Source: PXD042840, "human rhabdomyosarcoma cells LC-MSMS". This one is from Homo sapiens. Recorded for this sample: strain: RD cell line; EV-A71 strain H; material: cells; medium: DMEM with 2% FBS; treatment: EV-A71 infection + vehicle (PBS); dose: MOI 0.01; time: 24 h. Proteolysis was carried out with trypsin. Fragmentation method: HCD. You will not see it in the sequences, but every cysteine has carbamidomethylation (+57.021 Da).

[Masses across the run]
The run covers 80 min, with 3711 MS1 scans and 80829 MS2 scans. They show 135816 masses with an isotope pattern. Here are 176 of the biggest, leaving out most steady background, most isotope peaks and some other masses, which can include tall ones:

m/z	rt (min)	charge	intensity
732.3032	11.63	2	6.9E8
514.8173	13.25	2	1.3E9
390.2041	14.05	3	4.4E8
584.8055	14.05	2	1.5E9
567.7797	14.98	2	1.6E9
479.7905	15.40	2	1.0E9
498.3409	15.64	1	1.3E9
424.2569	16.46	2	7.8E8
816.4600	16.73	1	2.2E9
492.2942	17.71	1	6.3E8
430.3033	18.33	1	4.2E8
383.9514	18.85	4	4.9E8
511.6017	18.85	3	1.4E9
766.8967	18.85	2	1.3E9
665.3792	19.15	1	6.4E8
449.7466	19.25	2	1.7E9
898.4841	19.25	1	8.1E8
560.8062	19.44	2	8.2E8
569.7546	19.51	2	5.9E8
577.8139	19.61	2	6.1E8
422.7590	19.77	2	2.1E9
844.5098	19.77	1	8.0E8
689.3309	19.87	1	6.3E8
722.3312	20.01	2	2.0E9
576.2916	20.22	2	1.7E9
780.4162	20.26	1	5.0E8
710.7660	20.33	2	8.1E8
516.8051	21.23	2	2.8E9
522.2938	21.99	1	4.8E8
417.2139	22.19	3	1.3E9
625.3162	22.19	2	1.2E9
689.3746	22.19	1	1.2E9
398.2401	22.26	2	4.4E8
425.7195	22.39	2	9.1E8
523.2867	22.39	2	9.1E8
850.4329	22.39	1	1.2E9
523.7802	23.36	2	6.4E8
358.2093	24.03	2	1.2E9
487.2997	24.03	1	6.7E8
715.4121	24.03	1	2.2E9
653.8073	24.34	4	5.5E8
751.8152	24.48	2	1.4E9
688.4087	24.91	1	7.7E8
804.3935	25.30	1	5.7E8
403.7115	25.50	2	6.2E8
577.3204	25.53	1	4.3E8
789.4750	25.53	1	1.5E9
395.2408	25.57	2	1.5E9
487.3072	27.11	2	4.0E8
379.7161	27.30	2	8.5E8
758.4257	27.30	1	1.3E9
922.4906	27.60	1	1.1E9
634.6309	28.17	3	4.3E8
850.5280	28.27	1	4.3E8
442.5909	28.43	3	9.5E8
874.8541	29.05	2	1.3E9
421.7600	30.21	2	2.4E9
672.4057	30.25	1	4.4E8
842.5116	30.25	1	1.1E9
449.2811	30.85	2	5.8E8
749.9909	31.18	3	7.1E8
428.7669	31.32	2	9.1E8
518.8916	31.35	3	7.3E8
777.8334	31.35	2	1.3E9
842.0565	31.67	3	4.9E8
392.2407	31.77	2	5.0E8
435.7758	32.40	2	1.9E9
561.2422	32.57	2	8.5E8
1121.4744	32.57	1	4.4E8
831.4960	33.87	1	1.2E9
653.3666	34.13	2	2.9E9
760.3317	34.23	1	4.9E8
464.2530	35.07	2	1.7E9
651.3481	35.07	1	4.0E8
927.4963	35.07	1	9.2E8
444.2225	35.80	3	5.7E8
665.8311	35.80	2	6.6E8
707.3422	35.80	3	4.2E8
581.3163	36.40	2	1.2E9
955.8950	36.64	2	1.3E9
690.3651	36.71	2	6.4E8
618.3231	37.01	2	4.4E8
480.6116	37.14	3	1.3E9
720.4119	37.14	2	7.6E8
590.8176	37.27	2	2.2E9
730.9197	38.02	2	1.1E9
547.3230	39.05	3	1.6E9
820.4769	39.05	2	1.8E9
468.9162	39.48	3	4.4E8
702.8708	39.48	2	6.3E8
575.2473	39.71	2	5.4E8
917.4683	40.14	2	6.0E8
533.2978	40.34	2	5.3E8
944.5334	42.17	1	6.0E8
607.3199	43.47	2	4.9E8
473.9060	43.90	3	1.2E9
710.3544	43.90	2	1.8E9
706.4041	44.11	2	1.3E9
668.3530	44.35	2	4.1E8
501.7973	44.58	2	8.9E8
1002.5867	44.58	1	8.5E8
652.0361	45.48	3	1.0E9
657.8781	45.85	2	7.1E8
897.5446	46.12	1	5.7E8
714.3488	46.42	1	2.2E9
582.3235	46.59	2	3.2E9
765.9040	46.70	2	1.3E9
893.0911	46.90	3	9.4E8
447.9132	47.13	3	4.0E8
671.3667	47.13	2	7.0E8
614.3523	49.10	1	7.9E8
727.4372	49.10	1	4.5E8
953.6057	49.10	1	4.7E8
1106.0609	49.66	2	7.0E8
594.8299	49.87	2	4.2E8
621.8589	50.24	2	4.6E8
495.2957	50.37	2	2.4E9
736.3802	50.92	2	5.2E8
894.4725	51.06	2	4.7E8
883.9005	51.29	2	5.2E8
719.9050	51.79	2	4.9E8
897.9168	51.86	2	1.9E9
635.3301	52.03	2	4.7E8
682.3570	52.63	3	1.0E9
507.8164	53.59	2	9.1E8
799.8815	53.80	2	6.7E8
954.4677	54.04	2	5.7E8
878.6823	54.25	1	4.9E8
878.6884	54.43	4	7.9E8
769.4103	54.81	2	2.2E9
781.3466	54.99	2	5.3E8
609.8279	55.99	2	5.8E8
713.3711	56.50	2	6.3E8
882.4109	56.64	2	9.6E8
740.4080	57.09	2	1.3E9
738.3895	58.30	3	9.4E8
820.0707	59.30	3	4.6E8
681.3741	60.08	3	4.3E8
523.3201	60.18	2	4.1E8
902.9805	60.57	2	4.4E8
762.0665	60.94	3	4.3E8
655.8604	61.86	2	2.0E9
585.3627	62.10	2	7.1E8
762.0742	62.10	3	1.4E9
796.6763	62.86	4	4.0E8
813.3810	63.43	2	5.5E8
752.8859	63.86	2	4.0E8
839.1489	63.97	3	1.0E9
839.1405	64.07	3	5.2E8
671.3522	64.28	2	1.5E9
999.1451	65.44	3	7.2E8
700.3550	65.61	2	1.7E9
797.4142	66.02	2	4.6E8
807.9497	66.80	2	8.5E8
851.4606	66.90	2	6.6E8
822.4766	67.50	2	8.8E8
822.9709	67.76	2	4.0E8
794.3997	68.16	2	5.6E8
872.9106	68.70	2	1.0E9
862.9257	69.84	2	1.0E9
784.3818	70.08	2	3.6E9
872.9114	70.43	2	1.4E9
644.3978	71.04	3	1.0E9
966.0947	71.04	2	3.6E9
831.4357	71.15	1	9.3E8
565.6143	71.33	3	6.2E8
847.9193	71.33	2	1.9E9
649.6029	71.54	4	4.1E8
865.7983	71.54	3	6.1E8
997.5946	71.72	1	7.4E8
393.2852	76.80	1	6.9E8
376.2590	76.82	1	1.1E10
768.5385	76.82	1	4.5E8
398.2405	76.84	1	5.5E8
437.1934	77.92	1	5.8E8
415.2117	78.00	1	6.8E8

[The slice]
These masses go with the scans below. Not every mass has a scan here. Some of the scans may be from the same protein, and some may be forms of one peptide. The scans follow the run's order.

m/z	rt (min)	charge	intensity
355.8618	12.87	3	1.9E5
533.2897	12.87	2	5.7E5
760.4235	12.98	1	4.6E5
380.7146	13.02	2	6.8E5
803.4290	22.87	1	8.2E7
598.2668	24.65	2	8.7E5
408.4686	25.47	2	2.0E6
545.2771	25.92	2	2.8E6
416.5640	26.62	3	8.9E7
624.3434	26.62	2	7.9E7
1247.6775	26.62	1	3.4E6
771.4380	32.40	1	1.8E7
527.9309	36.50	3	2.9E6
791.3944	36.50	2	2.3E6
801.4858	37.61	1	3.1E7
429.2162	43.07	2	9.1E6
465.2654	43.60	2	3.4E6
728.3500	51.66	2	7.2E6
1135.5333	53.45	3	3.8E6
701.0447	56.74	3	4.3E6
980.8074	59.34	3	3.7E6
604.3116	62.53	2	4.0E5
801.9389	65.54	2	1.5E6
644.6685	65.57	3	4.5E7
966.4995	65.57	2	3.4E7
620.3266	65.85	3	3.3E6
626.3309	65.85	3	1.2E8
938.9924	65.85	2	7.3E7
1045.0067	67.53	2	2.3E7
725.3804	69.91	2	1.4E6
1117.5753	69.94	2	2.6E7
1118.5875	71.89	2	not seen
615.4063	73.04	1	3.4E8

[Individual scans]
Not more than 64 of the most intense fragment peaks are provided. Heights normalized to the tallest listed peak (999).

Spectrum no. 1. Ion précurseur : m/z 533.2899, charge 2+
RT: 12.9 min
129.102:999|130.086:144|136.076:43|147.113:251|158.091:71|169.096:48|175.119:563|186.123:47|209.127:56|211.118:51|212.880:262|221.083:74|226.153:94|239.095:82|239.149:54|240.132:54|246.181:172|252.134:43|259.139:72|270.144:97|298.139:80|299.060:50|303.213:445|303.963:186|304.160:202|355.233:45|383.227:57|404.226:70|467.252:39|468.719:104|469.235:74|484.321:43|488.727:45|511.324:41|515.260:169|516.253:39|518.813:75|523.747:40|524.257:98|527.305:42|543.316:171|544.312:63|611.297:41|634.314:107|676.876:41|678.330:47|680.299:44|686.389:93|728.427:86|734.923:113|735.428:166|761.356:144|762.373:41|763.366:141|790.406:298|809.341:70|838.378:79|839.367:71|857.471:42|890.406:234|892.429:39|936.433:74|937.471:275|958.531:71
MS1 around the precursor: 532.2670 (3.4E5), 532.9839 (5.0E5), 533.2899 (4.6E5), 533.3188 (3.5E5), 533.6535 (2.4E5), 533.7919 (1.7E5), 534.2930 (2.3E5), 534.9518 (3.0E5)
Plausible peptides: {"KFGVESDKR": "99%"}
Protein: Pericentriolar material 1 protein (PCM1, Q15154)
Annotation:
175.119: y1
303.213: y2
790.406: y7
937.471: y8
763.366: b7
634.314: y5
469.235: y8²⁺
158.091: y1-NH3

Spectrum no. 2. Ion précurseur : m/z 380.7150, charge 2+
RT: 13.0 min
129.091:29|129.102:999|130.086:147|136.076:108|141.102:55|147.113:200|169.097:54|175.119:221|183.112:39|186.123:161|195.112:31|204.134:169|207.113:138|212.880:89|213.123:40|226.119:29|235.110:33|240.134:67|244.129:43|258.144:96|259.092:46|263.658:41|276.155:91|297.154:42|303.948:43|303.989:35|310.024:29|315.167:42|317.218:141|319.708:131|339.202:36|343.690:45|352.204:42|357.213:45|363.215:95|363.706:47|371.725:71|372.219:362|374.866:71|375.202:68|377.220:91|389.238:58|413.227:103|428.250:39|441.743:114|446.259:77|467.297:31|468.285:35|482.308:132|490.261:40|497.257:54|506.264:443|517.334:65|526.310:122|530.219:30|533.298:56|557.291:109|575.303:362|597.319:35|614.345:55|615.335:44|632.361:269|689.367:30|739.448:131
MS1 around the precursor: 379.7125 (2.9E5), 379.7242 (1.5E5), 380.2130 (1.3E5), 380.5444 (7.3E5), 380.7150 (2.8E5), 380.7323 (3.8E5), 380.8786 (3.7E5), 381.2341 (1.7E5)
Plausible peptides: {"EKGLEGK": "95%"}
Protein: Histone-lysine N-methyltransferase 2D (KMT2D, O14686)
Annotation:
129.102: y1-H2O
147.113: y1
204.134: y2
186.123: y2-H2O
130.086: y1-NH3
557.291: b5
258.144: b2
446.259: y4
240.134: b2-H2O
614.345: y6-NH3
315.167: b3
297.154: b3-H2O
428.250: b4

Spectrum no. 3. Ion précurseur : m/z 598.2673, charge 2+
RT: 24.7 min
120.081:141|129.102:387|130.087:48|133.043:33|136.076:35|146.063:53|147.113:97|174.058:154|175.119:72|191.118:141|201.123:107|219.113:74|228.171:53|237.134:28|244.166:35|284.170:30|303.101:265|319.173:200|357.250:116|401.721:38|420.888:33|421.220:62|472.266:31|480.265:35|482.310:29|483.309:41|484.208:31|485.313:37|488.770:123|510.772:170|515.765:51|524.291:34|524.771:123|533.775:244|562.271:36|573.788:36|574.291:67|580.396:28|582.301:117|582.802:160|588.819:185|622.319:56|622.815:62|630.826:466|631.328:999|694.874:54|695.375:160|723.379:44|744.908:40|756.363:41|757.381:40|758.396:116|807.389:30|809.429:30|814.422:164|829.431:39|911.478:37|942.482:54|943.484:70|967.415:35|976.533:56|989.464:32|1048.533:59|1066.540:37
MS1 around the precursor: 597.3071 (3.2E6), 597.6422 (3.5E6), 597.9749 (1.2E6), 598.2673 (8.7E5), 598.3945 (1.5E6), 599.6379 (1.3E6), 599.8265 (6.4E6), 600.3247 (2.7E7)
Plausible peptides: {"DLCCHLSYK": "90%"}
Protein: Pantetheinase (VNN1, O95497)
Annotation:
129.102: y1-H2O
201.123: a2
147.113: y1
130.087: y1-NH3
136.076: imm(Y)
967.415: y7
133.043: imm(C(cam))
484.208: y7²⁺
807.389: y6

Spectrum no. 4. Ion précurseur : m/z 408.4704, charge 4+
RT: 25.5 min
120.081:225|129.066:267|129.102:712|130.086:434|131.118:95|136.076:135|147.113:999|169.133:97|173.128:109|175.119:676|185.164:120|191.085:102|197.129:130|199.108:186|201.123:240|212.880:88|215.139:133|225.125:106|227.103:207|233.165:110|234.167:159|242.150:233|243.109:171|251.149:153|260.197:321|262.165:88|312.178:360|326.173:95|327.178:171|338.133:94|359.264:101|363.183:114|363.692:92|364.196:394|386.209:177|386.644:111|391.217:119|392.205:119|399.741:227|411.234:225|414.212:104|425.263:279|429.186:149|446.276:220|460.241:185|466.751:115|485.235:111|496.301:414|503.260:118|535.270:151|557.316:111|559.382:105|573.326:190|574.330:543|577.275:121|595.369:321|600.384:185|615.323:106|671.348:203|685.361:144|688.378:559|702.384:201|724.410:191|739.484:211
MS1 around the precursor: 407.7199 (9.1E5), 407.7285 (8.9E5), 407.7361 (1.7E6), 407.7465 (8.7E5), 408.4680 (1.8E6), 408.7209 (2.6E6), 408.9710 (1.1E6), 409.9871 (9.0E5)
Plausible peptides: {"DTGKTPVE[Dehydrated]PEVAIHR": "50%", "DT[Dehydrated]GKTPVEPEVAIHR": "15%", "DTGKT[Dehydrated]PVEPEVAIHR": "15%", "D[Dehydrated]TGKTPVEPEVAIHR": "5%"}
The peaks do not settle the modification site.
Protein: Small ribosomal subunit protein uS10 (RPS20, P60866)
Annotation for the leading candidate:
175.119: y1
496.301: y4
312.178: y2
595.369: y5
425.263: y3
411.234: y7²⁺
724.410: y6
466.751: y8²⁺
485.235: b5-H2O

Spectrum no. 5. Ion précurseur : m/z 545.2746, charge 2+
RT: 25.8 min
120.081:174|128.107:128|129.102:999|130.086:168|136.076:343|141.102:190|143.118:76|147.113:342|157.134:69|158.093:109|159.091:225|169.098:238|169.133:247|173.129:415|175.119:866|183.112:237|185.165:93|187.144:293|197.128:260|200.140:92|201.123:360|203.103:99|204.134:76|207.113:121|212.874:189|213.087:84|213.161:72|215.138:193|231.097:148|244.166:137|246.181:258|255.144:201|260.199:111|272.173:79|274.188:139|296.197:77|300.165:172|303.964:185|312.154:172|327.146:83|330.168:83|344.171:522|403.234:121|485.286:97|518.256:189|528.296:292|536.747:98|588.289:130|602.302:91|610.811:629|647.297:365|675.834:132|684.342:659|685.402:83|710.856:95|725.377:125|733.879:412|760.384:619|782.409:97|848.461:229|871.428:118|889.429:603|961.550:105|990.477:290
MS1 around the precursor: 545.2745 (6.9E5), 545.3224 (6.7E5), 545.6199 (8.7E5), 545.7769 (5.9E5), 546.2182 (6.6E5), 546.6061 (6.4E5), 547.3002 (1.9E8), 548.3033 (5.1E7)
Plausible peptides: {"VTELEDEVR": "99%"}
Protein: WD repeat-containing protein 18 (WDR18, Q9BV38)
Annotation:
175.119: y1
760.384: y6
889.429: y7
173.129: a2
647.297: y5
201.123: b2
990.477: y8
183.112: b2-H2O
518.256: y4
312.154: b3-H2O
274.188: y2
403.234: y3
871.428: y7-H2O
158.093: y1-NH3
330.168: b3

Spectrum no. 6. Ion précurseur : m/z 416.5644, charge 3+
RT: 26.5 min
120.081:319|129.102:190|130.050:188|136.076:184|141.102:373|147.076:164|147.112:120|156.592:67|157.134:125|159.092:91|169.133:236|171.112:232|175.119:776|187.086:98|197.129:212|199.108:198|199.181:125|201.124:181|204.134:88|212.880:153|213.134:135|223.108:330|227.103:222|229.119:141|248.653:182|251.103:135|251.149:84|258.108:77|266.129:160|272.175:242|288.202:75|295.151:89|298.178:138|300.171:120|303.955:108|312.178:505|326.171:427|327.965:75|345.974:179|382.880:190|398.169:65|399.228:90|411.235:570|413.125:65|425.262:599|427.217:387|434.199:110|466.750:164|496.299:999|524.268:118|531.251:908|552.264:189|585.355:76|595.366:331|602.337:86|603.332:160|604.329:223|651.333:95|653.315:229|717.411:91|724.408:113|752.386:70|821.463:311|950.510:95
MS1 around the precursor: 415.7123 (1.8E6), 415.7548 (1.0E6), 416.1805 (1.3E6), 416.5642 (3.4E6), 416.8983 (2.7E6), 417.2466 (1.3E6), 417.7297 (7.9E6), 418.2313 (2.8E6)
Plausible peptides: {"TPVEPEVAIHR": "99%"}
Protein: Small ribosomal subunit protein uS10 (RPS20, P60866)
Annotation:
496.299: y4
175.119: y1
425.262: y3
411.235: y7²⁺
312.178: y2
326.171: int. PVE
427.217: b4
595.366: y5
821.463: y7
169.133: int. PV-CO
171.112: a2
653.315: b6
227.103: int. EP
197.129: int. PV
199.108: b2
382.880: y10³⁺
552.264: int. PVEPE
248.653: y4²⁺
201.124: int. VE-CO
466.750: y8-H2O²⁺
229.119: int. VE
298.178: b3
213.134: y3²⁺
524.268: b5
724.408: y6
651.333: int. PVEPEV
950.510: y8
295.151: y2-NH3
251.149: int. IH
752.386: b7
156.592: y2²⁺

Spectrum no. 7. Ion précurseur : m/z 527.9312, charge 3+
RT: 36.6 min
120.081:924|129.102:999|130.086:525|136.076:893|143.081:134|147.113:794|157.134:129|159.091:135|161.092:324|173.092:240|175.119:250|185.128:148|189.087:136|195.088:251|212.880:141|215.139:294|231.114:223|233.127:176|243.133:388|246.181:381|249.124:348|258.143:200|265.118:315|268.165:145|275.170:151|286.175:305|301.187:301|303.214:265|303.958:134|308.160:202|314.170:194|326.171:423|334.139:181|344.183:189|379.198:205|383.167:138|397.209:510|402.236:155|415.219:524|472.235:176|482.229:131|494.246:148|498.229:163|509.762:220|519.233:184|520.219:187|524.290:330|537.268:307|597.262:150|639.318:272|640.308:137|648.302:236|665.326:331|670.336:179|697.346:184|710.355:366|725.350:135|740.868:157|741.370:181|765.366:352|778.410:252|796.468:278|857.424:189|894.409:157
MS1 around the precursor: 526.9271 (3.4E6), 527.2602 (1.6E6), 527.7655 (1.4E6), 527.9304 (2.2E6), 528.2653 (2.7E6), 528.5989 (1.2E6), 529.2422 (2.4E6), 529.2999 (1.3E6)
Plausible peptides: {"TSGHVDKFADFMVK": "99%"}
Protein: Glycine--tRNA ligase (GARS1, P41250)
Annotation:
129.102: y1-H2O
120.081: imm(F)
147.113: y1
130.086: y1-NH3
246.181: y2
710.355: y6
524.290: y4
161.092: a2
639.318: y5
857.424: y7
697.346: y12²⁺
334.139: int. FAD
741.370: y13²⁺+i
472.235: b9²⁺
740.868: y13²⁺
597.262: b6
494.246: y13³⁺
383.167: b4
189.087: b2
725.350: b7
482.229: b5

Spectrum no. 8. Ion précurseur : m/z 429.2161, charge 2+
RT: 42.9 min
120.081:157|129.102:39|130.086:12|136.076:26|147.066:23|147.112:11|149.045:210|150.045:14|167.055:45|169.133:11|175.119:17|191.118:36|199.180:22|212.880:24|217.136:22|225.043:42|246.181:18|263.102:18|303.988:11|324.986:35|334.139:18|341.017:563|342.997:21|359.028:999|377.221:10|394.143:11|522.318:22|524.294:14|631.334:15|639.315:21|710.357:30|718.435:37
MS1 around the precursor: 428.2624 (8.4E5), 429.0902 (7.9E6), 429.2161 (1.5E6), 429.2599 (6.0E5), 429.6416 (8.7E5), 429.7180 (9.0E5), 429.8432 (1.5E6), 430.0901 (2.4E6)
Against scan 7, the neutral mass is about 724.35 Da lighter. Recurring here: scan 7's y1, y2, y4, y5 and y6.
Plausible peptides: {"FADFMVK": "90%"}
Protein: Glycine--tRNA ligase (GARS1, P41250)
Annotation:
120.081: imm(F)
129.102: y1-H2O
191.118: a2
710.357: y6
639.315: y5
334.139: b3
246.181: y2
524.294: y4
130.086: y1-NH3
147.112: y1
377.221: y3

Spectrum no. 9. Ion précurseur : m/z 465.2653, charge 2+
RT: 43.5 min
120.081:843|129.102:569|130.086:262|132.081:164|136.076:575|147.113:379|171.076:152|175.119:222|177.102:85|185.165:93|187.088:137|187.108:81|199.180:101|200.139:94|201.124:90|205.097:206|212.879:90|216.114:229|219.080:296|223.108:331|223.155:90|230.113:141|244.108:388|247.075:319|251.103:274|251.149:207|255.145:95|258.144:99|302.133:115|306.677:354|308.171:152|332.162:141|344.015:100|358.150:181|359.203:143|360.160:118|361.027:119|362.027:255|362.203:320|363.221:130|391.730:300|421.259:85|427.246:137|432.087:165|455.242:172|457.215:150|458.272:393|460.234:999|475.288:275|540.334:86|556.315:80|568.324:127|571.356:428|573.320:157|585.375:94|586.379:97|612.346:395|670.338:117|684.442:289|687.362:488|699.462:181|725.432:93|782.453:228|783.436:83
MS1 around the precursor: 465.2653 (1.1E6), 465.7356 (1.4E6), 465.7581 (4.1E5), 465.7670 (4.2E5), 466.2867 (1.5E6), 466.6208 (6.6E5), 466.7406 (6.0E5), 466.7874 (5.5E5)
Plausible peptides: {"FGLHLSQK": "99%"}
Protein: Bifunctional purine biosynthesis protein ATIC (ATIC, P31939)
Annotation:
120.081: imm(F)
129.102: y1-H2O
612.346: y5
147.113: y1
306.677: y5²⁺
362.203: y3
391.730: y7²⁺
475.288: y4
130.086: y1-NH3
782.453: y7
205.097: b2
455.242: b4
308.171: int. GLH
187.088: b2-H2O
427.246: a4
363.221: y6²⁺
568.324: b5
258.144: y2-NH3
725.432: y6
177.102: a2
421.259: int. GLHL

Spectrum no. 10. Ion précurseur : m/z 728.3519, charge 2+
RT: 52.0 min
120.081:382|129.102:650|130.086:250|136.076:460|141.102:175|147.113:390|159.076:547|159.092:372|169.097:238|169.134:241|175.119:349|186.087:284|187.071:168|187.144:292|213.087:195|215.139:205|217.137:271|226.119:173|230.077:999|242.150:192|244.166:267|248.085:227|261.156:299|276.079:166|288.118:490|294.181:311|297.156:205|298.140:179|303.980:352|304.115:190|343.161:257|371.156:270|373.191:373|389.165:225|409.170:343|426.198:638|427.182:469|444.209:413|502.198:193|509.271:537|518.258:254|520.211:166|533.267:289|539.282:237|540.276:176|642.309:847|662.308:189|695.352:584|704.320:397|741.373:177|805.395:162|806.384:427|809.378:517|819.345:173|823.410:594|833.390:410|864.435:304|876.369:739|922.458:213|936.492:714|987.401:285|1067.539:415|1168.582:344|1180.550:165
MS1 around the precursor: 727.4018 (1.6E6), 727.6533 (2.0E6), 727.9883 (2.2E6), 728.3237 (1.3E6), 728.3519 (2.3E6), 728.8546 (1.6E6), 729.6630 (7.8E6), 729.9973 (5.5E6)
Plausible peptides: {"TGETMIQWSQFK": "99%"}
Protein: Serine/threonine-protein phosphatase 4 regulatory subunit 2 (PPP4R2, Q9NY27)
Annotation:
936.492: y7
129.102: y1-H2O
823.410: y6
695.352: y5
159.076: b2
509.271: y4
288.118: b3
806.384: y6-NH3
1067.539: y8
147.113: y1
120.081: imm(F)
373.191: int. MIQ
159.092: imm(W)
1168.582: y9
294.181: y2
371.156: b4-H2O
130.086: y1-NH3
389.165: b4
502.198: b5-H2O
520.211: b5
805.395: y6-H2O
Probably mixed in: GHPDLQGQPAEEIFESVGDR, charge 3, m/z 727.68; its peaks: y1 175.119, y5 533.267, y6 662.308, y7 809.378, b8 833.390, y8 922.458, y10 1180.550

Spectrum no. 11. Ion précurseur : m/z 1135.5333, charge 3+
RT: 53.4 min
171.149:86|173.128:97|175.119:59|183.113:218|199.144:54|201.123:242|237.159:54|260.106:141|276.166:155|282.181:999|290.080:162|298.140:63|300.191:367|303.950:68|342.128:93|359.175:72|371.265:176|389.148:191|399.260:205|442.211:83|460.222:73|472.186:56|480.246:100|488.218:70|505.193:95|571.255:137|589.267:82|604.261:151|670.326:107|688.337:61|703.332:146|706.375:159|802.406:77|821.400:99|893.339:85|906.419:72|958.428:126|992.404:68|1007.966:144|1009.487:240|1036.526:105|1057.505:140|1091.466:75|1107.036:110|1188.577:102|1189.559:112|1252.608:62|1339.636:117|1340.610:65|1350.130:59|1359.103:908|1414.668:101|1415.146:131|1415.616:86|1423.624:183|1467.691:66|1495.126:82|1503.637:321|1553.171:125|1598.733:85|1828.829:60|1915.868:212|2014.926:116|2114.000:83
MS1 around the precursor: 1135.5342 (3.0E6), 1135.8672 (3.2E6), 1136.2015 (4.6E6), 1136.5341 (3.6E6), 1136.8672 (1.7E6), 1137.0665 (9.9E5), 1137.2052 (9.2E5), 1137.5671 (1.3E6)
Plausible peptides: {"VTVVCEPEDYVVVSTEMQSSESKDTSLETR": "99%"}
Protein: Bifunctional purine biosynthesis protein ATIC (ATIC, P31939)
Annotation:
282.181: b3-H2O
300.191: b3
201.123: b2
183.113: b2-H2O
1915.868: y17
399.260: b4
389.148: int. VCE
371.265: a4
290.080: int. CE
706.375: y6
276.166: y2
604.261: int. PEDYV
703.332: int. PEDYVV
1007.966: y18²⁺
260.106: int. VC
1057.505: y19²⁺
1415.146: y25-NH3²⁺
958.428: y17²⁺
1339.636: y12
2014.926: y18
1107.036: y20²⁺
670.326: y12²⁺
1036.526: y9
1188.577: y21²⁺
821.400: y7
173.128: a2
505.193: int. PEDY
342.128: int. PED
171.149: int. VV-CO
1598.733: y14
2114.000: y19
1495.126: y26-NH3²⁺
460.222: int. TVVC
359.175: int. VVC
488.218: int. VVCE
1467.691: y13
1252.608: y11
688.337: b6
1828.829: y16
1350.130: b24²⁺
175.119: y1
199.144: int. VV

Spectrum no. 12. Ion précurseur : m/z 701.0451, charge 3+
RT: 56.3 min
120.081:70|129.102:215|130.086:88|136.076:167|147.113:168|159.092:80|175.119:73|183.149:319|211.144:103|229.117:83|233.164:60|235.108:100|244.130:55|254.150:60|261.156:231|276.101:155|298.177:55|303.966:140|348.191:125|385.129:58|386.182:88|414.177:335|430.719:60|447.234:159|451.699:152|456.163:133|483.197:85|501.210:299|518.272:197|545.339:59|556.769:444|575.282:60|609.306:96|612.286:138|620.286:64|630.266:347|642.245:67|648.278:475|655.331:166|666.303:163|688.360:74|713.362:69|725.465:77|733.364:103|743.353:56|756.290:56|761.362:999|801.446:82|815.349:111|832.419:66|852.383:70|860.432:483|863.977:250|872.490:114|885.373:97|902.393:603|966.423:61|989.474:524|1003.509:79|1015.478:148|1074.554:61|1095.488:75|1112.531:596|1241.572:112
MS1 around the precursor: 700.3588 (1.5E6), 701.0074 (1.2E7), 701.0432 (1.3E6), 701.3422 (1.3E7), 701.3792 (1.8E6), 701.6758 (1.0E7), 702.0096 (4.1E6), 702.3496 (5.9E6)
Plausible peptides: no peptide assigned

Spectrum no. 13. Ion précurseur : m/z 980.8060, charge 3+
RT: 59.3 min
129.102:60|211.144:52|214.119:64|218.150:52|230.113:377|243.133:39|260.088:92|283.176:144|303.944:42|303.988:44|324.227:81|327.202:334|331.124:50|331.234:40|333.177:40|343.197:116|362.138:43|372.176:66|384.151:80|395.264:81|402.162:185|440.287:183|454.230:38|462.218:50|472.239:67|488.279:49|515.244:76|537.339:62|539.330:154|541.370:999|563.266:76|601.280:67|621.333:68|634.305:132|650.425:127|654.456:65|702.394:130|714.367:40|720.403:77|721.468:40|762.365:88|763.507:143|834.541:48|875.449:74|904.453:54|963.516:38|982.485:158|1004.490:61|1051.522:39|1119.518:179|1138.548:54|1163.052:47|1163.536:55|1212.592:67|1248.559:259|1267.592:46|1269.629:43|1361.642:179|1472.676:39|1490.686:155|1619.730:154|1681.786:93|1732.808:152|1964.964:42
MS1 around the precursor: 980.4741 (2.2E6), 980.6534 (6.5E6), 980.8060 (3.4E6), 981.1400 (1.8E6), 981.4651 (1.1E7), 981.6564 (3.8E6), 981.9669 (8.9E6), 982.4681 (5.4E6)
Plausible peptides: none found

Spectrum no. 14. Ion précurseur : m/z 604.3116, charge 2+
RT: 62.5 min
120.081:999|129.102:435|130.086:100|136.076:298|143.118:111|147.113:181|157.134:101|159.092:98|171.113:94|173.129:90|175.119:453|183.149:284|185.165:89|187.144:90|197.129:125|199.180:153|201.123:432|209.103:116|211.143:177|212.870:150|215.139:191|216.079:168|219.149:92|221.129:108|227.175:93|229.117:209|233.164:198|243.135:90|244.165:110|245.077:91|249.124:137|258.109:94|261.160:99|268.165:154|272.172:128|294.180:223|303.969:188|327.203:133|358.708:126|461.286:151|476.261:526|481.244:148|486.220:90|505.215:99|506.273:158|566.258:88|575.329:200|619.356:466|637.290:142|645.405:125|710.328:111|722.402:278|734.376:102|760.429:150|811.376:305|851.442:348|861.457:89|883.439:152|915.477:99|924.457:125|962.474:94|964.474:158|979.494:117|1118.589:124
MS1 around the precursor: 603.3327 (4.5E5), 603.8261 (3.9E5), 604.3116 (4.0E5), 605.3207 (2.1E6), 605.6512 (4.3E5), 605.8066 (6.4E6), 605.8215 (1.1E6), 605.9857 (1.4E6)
Plausible peptides: {"DLQEFVPFGR": "99%"}
Protein: Anaphase-promoting complex subunit 1 (ANAPC1, Q9H1A4)
Annotation:
120.081: imm(F)
476.261: y4
175.119: y1
201.123: a2
851.442: y7
722.402: y6
229.117: b2
575.329: y5
481.244: y8-H2O²⁺
979.494: y8
962.474: y8-NH3
486.220: b4

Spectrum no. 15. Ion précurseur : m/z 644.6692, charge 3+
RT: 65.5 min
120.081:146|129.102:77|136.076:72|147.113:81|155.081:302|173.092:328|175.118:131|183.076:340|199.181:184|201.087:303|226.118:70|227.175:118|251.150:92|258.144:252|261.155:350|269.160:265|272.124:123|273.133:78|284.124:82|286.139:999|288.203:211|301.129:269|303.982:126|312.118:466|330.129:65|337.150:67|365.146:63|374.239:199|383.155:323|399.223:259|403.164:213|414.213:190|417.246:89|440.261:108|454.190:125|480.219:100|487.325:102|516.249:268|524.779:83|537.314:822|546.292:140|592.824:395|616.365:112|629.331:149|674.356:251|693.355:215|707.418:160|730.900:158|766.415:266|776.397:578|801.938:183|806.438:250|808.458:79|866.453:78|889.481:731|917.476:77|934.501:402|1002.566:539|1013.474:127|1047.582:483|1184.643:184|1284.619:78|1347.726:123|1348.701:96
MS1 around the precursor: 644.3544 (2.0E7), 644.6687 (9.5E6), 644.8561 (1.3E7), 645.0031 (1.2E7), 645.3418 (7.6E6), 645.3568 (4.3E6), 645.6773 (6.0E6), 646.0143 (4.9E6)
Plausible peptides: {"EAEAAIYHLQLFEELR": "99%"}
Protein: Pyruvate kinase PKM (PKM, P14618)
Annotation:
1047.582: y8
312.118: b3-H2O
934.501: y7
592.824: y9²⁺
183.076: b2-H2O
173.092: a2
383.155: b4-H2O
201.087: b2
301.129: int. YH
766.415: y12²⁺
674.356: y10²⁺
806.438: y6
693.355: y5
288.203: y2
414.213: int. IYH
1184.643: y9
801.938: y13²⁺
730.900: y11²⁺
120.081: imm(F)
546.292: y4
175.118: y1
454.190: b5-H2O
272.124: int. AEA
251.150: int. HL
417.246: y3
273.133: int. YH-CO
866.453: y14²⁺
917.476: y7-NH3
136.076: imm(Y)
330.129: b3
Probably mixed in: DGIILCELINK, charge 2, m/z 644.35; its peaks: y1 147.113, y2 261.155, b3 286.139, y3 374.239, b4 399.223, y4 487.325, y5 616.365, y6 776.397, y7 889.481, y8 1002.566

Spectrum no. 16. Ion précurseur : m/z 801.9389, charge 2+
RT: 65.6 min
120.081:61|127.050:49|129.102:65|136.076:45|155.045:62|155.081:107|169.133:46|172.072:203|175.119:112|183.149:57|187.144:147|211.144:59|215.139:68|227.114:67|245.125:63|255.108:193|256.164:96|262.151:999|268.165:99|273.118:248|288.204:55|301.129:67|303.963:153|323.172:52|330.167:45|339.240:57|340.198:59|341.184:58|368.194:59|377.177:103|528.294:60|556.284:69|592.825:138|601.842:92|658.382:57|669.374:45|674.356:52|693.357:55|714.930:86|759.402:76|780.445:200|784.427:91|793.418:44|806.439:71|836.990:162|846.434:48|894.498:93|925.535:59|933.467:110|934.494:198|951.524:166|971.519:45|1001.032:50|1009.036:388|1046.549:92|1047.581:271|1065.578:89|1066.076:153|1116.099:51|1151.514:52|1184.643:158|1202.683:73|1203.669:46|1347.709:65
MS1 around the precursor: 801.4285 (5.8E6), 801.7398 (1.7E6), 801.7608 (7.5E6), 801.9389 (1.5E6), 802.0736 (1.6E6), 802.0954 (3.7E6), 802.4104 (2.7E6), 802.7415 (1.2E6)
Compared with scan 15, this peptide measures about 329.12 Da lighter. Shared peaks include that scan's y2, y5, y6, y7, y8, y9, y9²⁺ and y10²⁺.
Plausible peptides: {"AAIYHLQLFEELR": "99%"}
Protein: Pyruvate kinase PKM (PKM, P14618)
Annotation:
1047.581: y8
934.494: y7
1184.643: y9
592.825: y9²⁺
175.119: y1
256.164: b3
806.439: y6
556.284: b5
1347.709: y10
120.081: imm(F)
528.294: a5
693.357: y5
288.204: y2
674.356: y10²⁺
669.374: b6
136.076: imm(Y)
793.418: precursor-NH3²⁺

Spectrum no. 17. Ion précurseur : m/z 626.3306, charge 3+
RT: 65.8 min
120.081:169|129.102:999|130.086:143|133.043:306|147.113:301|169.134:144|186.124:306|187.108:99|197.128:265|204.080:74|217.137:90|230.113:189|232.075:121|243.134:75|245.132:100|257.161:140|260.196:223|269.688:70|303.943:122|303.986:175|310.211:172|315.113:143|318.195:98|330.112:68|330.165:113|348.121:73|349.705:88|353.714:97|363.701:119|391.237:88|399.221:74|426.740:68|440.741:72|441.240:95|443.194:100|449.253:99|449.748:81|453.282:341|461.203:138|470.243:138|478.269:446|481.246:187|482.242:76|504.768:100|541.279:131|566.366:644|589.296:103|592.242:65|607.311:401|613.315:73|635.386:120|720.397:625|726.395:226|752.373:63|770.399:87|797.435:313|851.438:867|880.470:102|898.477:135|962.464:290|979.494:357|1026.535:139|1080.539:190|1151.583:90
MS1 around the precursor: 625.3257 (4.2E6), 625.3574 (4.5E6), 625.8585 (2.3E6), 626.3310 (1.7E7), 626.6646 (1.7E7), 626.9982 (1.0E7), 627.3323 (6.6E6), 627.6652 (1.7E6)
Plausible peptides: {"AGKPVICATQMLESMIK": "99%"}
Protein: Pyruvate kinase PKM (PKM, P14618)
Annotation:
129.102: y1-H2O
851.438: y7
566.366: b6
720.397: y6
478.269: y4
607.311: y5
979.494: y8
453.282: b5
797.435: b8
133.043: imm(C(cam))
186.124: int. GK
147.113: y1
962.464: y8-NH3
197.128: int. PV
726.395: b7
260.196: y2
1080.539: y9
230.113: int. TQ
481.246: y8-H2O²⁺
310.211: int. PVI
120.081: b3-H2O²⁺
169.134: int. PV-CO
130.086: y1-NH3
257.161: b3
1026.535: b10
470.243: int. PVIC
461.203: int. MLES
898.477: b9
541.279: int. PVICA
232.075: int. CA
363.701: b7²⁺
330.165: int. LES
589.296: y5-H2O
880.470: b9-H2O
504.768: b10-H2O²⁺
245.132: int. ML
1151.583: y10
217.137: int. ML-CO
391.237: y3
449.748: b9²⁺
243.134: int. LE
204.080: int. CA-CO
399.221: b8²⁺
348.121: int. ESM
440.741: b9-H2O²⁺
330.112: int. ESM-H2O

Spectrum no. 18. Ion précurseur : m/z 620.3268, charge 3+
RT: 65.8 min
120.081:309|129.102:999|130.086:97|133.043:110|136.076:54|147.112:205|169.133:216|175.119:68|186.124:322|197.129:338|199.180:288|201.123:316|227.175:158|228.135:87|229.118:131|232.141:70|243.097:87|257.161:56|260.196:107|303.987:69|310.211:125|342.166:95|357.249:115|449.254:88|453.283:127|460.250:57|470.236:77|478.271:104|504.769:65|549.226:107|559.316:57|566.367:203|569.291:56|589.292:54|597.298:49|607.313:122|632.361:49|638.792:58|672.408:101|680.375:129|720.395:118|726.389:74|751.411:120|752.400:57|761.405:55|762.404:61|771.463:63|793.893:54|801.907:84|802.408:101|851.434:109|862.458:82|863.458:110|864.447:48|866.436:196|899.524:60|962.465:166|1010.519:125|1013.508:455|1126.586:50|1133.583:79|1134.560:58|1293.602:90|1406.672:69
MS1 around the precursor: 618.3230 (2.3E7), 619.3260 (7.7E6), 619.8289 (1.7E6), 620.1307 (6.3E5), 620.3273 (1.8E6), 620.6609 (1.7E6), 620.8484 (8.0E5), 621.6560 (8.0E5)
Relative to scan 17, this peptide measures about 18.01 Da lighter. The peaks in common include scan 17's b6, b7, y1, y2, y4, y5, y6 and y7. Shifted by that mass: scan 17's y10 to 1133.583.
Plausible peptides: {"AGKPVICAT[Dehydrated]QMLESMIK": "85%"}
Protein: Pyruvate kinase PKM (PKM, P14618)
Annotation:
129.102: y1-H2O
120.081: b3-H2O²⁺
147.112: y1
566.367: b6
962.465: y8-NH3
453.283: b5
310.211: int. PVI
607.313: y5
720.395: y6
133.043: imm(C(cam))
863.458: b9-NH3
851.434: y7
260.196: y2
478.271: y4
802.408: y14²⁺+i
130.086: y1-NH3
1293.602: y11
801.907: y14²⁺
862.458: b9-H2O
1133.583: y10
726.389: b7
1406.672: y12
504.769: b10²⁺
638.792: y11-NH3²⁺
257.161: b3

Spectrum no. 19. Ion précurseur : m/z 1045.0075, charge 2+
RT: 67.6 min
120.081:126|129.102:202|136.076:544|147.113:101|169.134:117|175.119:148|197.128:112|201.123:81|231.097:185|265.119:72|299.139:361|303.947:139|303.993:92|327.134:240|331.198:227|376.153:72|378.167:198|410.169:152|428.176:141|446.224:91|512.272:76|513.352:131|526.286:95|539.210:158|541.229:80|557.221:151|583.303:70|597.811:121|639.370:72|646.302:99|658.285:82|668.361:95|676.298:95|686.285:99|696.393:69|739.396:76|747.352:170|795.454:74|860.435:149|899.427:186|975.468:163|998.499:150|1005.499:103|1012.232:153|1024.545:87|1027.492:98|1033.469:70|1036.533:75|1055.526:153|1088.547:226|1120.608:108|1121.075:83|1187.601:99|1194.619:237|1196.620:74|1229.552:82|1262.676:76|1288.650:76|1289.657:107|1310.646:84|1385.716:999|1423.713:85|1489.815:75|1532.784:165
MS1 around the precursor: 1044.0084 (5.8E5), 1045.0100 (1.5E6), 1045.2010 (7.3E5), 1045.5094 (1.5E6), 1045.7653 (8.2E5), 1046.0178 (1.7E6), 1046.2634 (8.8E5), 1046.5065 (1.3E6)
Plausible peptides: {"YYTEFPTVLDITAEDPSK": "99%"}
Protein: Histone acetyltransferase type B catalytic subunit (HAT1, O14929)
Annotation:
1385.716: y13
136.076: imm(Y)
299.139: a2
327.134: b2
331.198: y3
1088.547: y10
129.102: y1-H2O
378.167: int. TEF
231.097: int. TE
747.352: y7
1532.784: y14
975.468: y9
539.210: b4-H2O
410.169: b3-H2O
557.221: b4
860.435: y8
428.176: b3
120.081: imm(F)
1289.657: y12+i
147.113: y1
1187.601: y11
686.285: b5-H2O
646.302: y6
526.286: int. PTVLD
446.224: y4
1229.552: b10
201.123: int. TV
541.229: int. YTEF
1288.650: y12
265.119: int. YT
639.370: int. PTVLDI

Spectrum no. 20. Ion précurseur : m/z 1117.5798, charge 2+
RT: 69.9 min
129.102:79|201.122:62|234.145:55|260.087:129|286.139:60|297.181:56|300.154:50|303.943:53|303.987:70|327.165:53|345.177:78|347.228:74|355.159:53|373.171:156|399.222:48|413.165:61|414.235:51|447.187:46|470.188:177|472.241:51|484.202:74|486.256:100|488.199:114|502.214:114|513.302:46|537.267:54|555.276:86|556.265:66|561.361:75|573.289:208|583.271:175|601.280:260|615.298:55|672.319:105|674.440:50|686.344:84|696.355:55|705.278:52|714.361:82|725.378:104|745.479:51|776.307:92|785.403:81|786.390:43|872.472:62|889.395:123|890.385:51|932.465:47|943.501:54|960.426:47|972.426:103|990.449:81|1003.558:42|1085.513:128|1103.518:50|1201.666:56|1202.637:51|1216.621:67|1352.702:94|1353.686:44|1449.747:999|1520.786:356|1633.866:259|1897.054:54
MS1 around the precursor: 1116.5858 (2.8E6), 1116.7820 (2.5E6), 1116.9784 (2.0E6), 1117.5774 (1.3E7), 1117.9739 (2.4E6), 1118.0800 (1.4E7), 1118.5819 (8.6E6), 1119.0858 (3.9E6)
Plausible peptides: {"EVSDGIIAPGYEEEALTILSK": "99%"}
Protein: Bifunctional purine biosynthesis protein ATIC (ATIC, P31939)
Annotation:
1449.747: y13
1520.786: y14
601.280: b6
1633.866: y15
573.289: a6
470.188: b5-H2O
583.271: b6-H2O
373.171: int. SDGI
260.087: int. SDG
488.199: b5
725.378: y13²⁺
1352.702: y12
714.361: b7
785.403: b8
129.102: y1-H2O
561.361: y5
347.228: y3
201.122: a2
413.165: b4-H2O
286.139: int. DGI
234.145: y2
696.355: b7-H2O
745.479: y7
674.440: y6
399.222: int. DGII
447.187: int. PGYE
1003.558: y9

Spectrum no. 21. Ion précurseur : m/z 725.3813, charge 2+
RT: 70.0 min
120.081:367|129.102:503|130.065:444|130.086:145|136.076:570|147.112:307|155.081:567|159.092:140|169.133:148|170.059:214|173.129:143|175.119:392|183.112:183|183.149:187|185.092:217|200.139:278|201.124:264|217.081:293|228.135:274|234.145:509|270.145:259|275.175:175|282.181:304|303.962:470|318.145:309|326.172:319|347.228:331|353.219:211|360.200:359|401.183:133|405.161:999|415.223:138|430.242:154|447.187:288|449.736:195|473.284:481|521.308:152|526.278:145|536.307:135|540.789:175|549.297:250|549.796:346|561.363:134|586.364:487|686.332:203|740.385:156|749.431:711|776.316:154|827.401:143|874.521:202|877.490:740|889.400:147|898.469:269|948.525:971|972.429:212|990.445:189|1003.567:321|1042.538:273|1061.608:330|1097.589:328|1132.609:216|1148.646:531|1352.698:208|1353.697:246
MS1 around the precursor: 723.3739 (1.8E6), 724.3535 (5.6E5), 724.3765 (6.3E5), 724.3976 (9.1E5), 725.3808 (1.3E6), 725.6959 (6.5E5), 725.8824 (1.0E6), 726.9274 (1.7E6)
Against scan 20, the neutral mass is about 784.40 Da lighter. The two peak together, so the shorter may have broken off the longer in the ion source. The peaks in common include scan 20's y2, y3, y5, y9 and y12.
Plausible peptides: {"PGYEEEALTILSK": "99%"}
Protein: Bifunctional purine biosynthesis protein ATIC (ATIC, P31939)
Annotation:
136.076: imm(Y)
155.081: b2
234.145: y2
129.102: y1-H2O
347.228: y3
1003.567: y9
318.145: b3
147.112: y1
447.187: b4
1353.697: y12+i
1132.609: y10
972.429: b9-H2O
1352.698: y12
874.521: y8
990.445: b9
776.316: b7
889.400: b8
130.086: y1-NH3
561.363: y5

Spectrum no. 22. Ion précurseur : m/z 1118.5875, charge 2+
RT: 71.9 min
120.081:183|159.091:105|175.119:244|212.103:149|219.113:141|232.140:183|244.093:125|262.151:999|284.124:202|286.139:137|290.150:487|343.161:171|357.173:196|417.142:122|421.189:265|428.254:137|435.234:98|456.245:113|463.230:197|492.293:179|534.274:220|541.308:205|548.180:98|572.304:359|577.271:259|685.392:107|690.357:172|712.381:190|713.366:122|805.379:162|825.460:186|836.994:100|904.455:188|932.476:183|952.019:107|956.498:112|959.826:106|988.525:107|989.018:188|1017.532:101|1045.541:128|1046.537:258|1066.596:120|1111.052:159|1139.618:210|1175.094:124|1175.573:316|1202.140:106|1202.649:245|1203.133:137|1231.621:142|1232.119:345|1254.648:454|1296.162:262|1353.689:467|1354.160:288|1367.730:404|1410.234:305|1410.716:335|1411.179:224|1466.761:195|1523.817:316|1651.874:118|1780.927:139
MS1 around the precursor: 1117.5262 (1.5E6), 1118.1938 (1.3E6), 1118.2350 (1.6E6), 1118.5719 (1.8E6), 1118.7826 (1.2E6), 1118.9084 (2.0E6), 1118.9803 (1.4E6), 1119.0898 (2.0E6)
Plausible peptides: {"LGDAVEQGVIN[Deamidated]NTVLGYFIGR": "98%"}
Protein: Glycine--tRNA ligase (GARS1, P41250)
Annotation:
1254.648: y11
1367.730: y12
1523.817: y14
175.119: y1
1139.618: y10
357.173: b4
712.381: y6
825.460: y7
120.081: imm(F)
232.140: y2
492.293: y4
343.161: int. IN[Deamidated]N
1780.927: y16
286.139: b3
244.093: int. GDA
1651.874: y15
456.245: b5

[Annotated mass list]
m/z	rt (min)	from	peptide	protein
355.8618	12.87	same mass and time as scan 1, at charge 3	KFGVESDKR	PCM1
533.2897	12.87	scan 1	KFGVESDKR	PCM1
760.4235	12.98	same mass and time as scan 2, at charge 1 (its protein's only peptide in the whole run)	EKGLEGK	KMT2D (rests on one peptide)
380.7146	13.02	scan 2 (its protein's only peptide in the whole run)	EKGLEGK	KMT2D (rests on one peptide)
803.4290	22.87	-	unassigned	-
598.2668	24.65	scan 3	DLCCHLSYK	VNN1
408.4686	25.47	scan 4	DTGKTPVE[Dehydrated]PEVAIHR (site uncertain)	RPS20
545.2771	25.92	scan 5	VTELEDEVR	WDR18
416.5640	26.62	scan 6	TPVEPEVAIHR	RPS20
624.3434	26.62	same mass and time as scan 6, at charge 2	TPVEPEVAIHR	RPS20
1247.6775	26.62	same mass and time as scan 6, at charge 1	TPVEPEVAIHR	RPS20
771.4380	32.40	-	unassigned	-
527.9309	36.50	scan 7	TSGHVDKFADFMVK	GARS1
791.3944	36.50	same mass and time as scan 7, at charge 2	TSGHVDKFADFMVK	GARS1
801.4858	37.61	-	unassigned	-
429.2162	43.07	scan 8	FADFMVK	GARS1
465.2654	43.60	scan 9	FGLHLSQK	ATIC
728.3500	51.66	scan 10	TGETMIQWSQFK	PPP4R2
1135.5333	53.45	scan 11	VTVVCEPEDYVVVSTEMQSSESKDTSLETR	ATIC
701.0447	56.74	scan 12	unassigned	-
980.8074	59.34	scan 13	unassigned	-
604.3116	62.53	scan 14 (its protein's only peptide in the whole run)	DLQEFVPFGR	ANAPC1 (rests on one peptide)
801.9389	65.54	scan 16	AAIYHLQLFEELR	PKM
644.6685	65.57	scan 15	EAEAAIYHLQLFEELR	PKM
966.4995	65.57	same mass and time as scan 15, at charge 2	EAEAAIYHLQLFEELR	PKM
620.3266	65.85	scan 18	AGKPVICAT[Dehydrated]QMLESMIK	PKM
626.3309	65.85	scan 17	AGKPVICATQMLESMIK	PKM
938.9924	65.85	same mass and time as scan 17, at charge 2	AGKPVICATQMLESMIK	PKM
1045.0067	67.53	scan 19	YYTEFPTVLDITAEDPSK	HAT1
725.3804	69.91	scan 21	PGYEEEALTILSK	ATIC
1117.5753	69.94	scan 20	EVSDGIIAPGYEEEALTILSK	ATIC
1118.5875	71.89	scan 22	LGDAVEQGVIN[Deamidated]NTVLGYFIGR	GARS1
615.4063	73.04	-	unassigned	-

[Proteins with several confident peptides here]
- Scans 4 and 6: 2 peptides of Small ribosomal subunit protein uS10 (RPS20, P60866). These scans cover residues 5-19 of its 119 residues.
- Scans 7, 8 and 22: 3 peptides of Glycine--tRNA ligase (GARS1, P41250). These scans cover residues 191-204 and 392-412 of its 739 residues.
- Scans 9, 11, 20 and 21: 4 peptides of Bifunctional purine biosynthesis protein ATIC (ATIC, P31939). These scans cover residues 142-171, 336-356 and 382-389 of its 592 residues.
- Scans 15, 16, 17 and 18: 3 peptides of Pyruvate kinase PKM (PKM, P14618). These scans cover residues 320-336 and 384-399 of its 531 residues.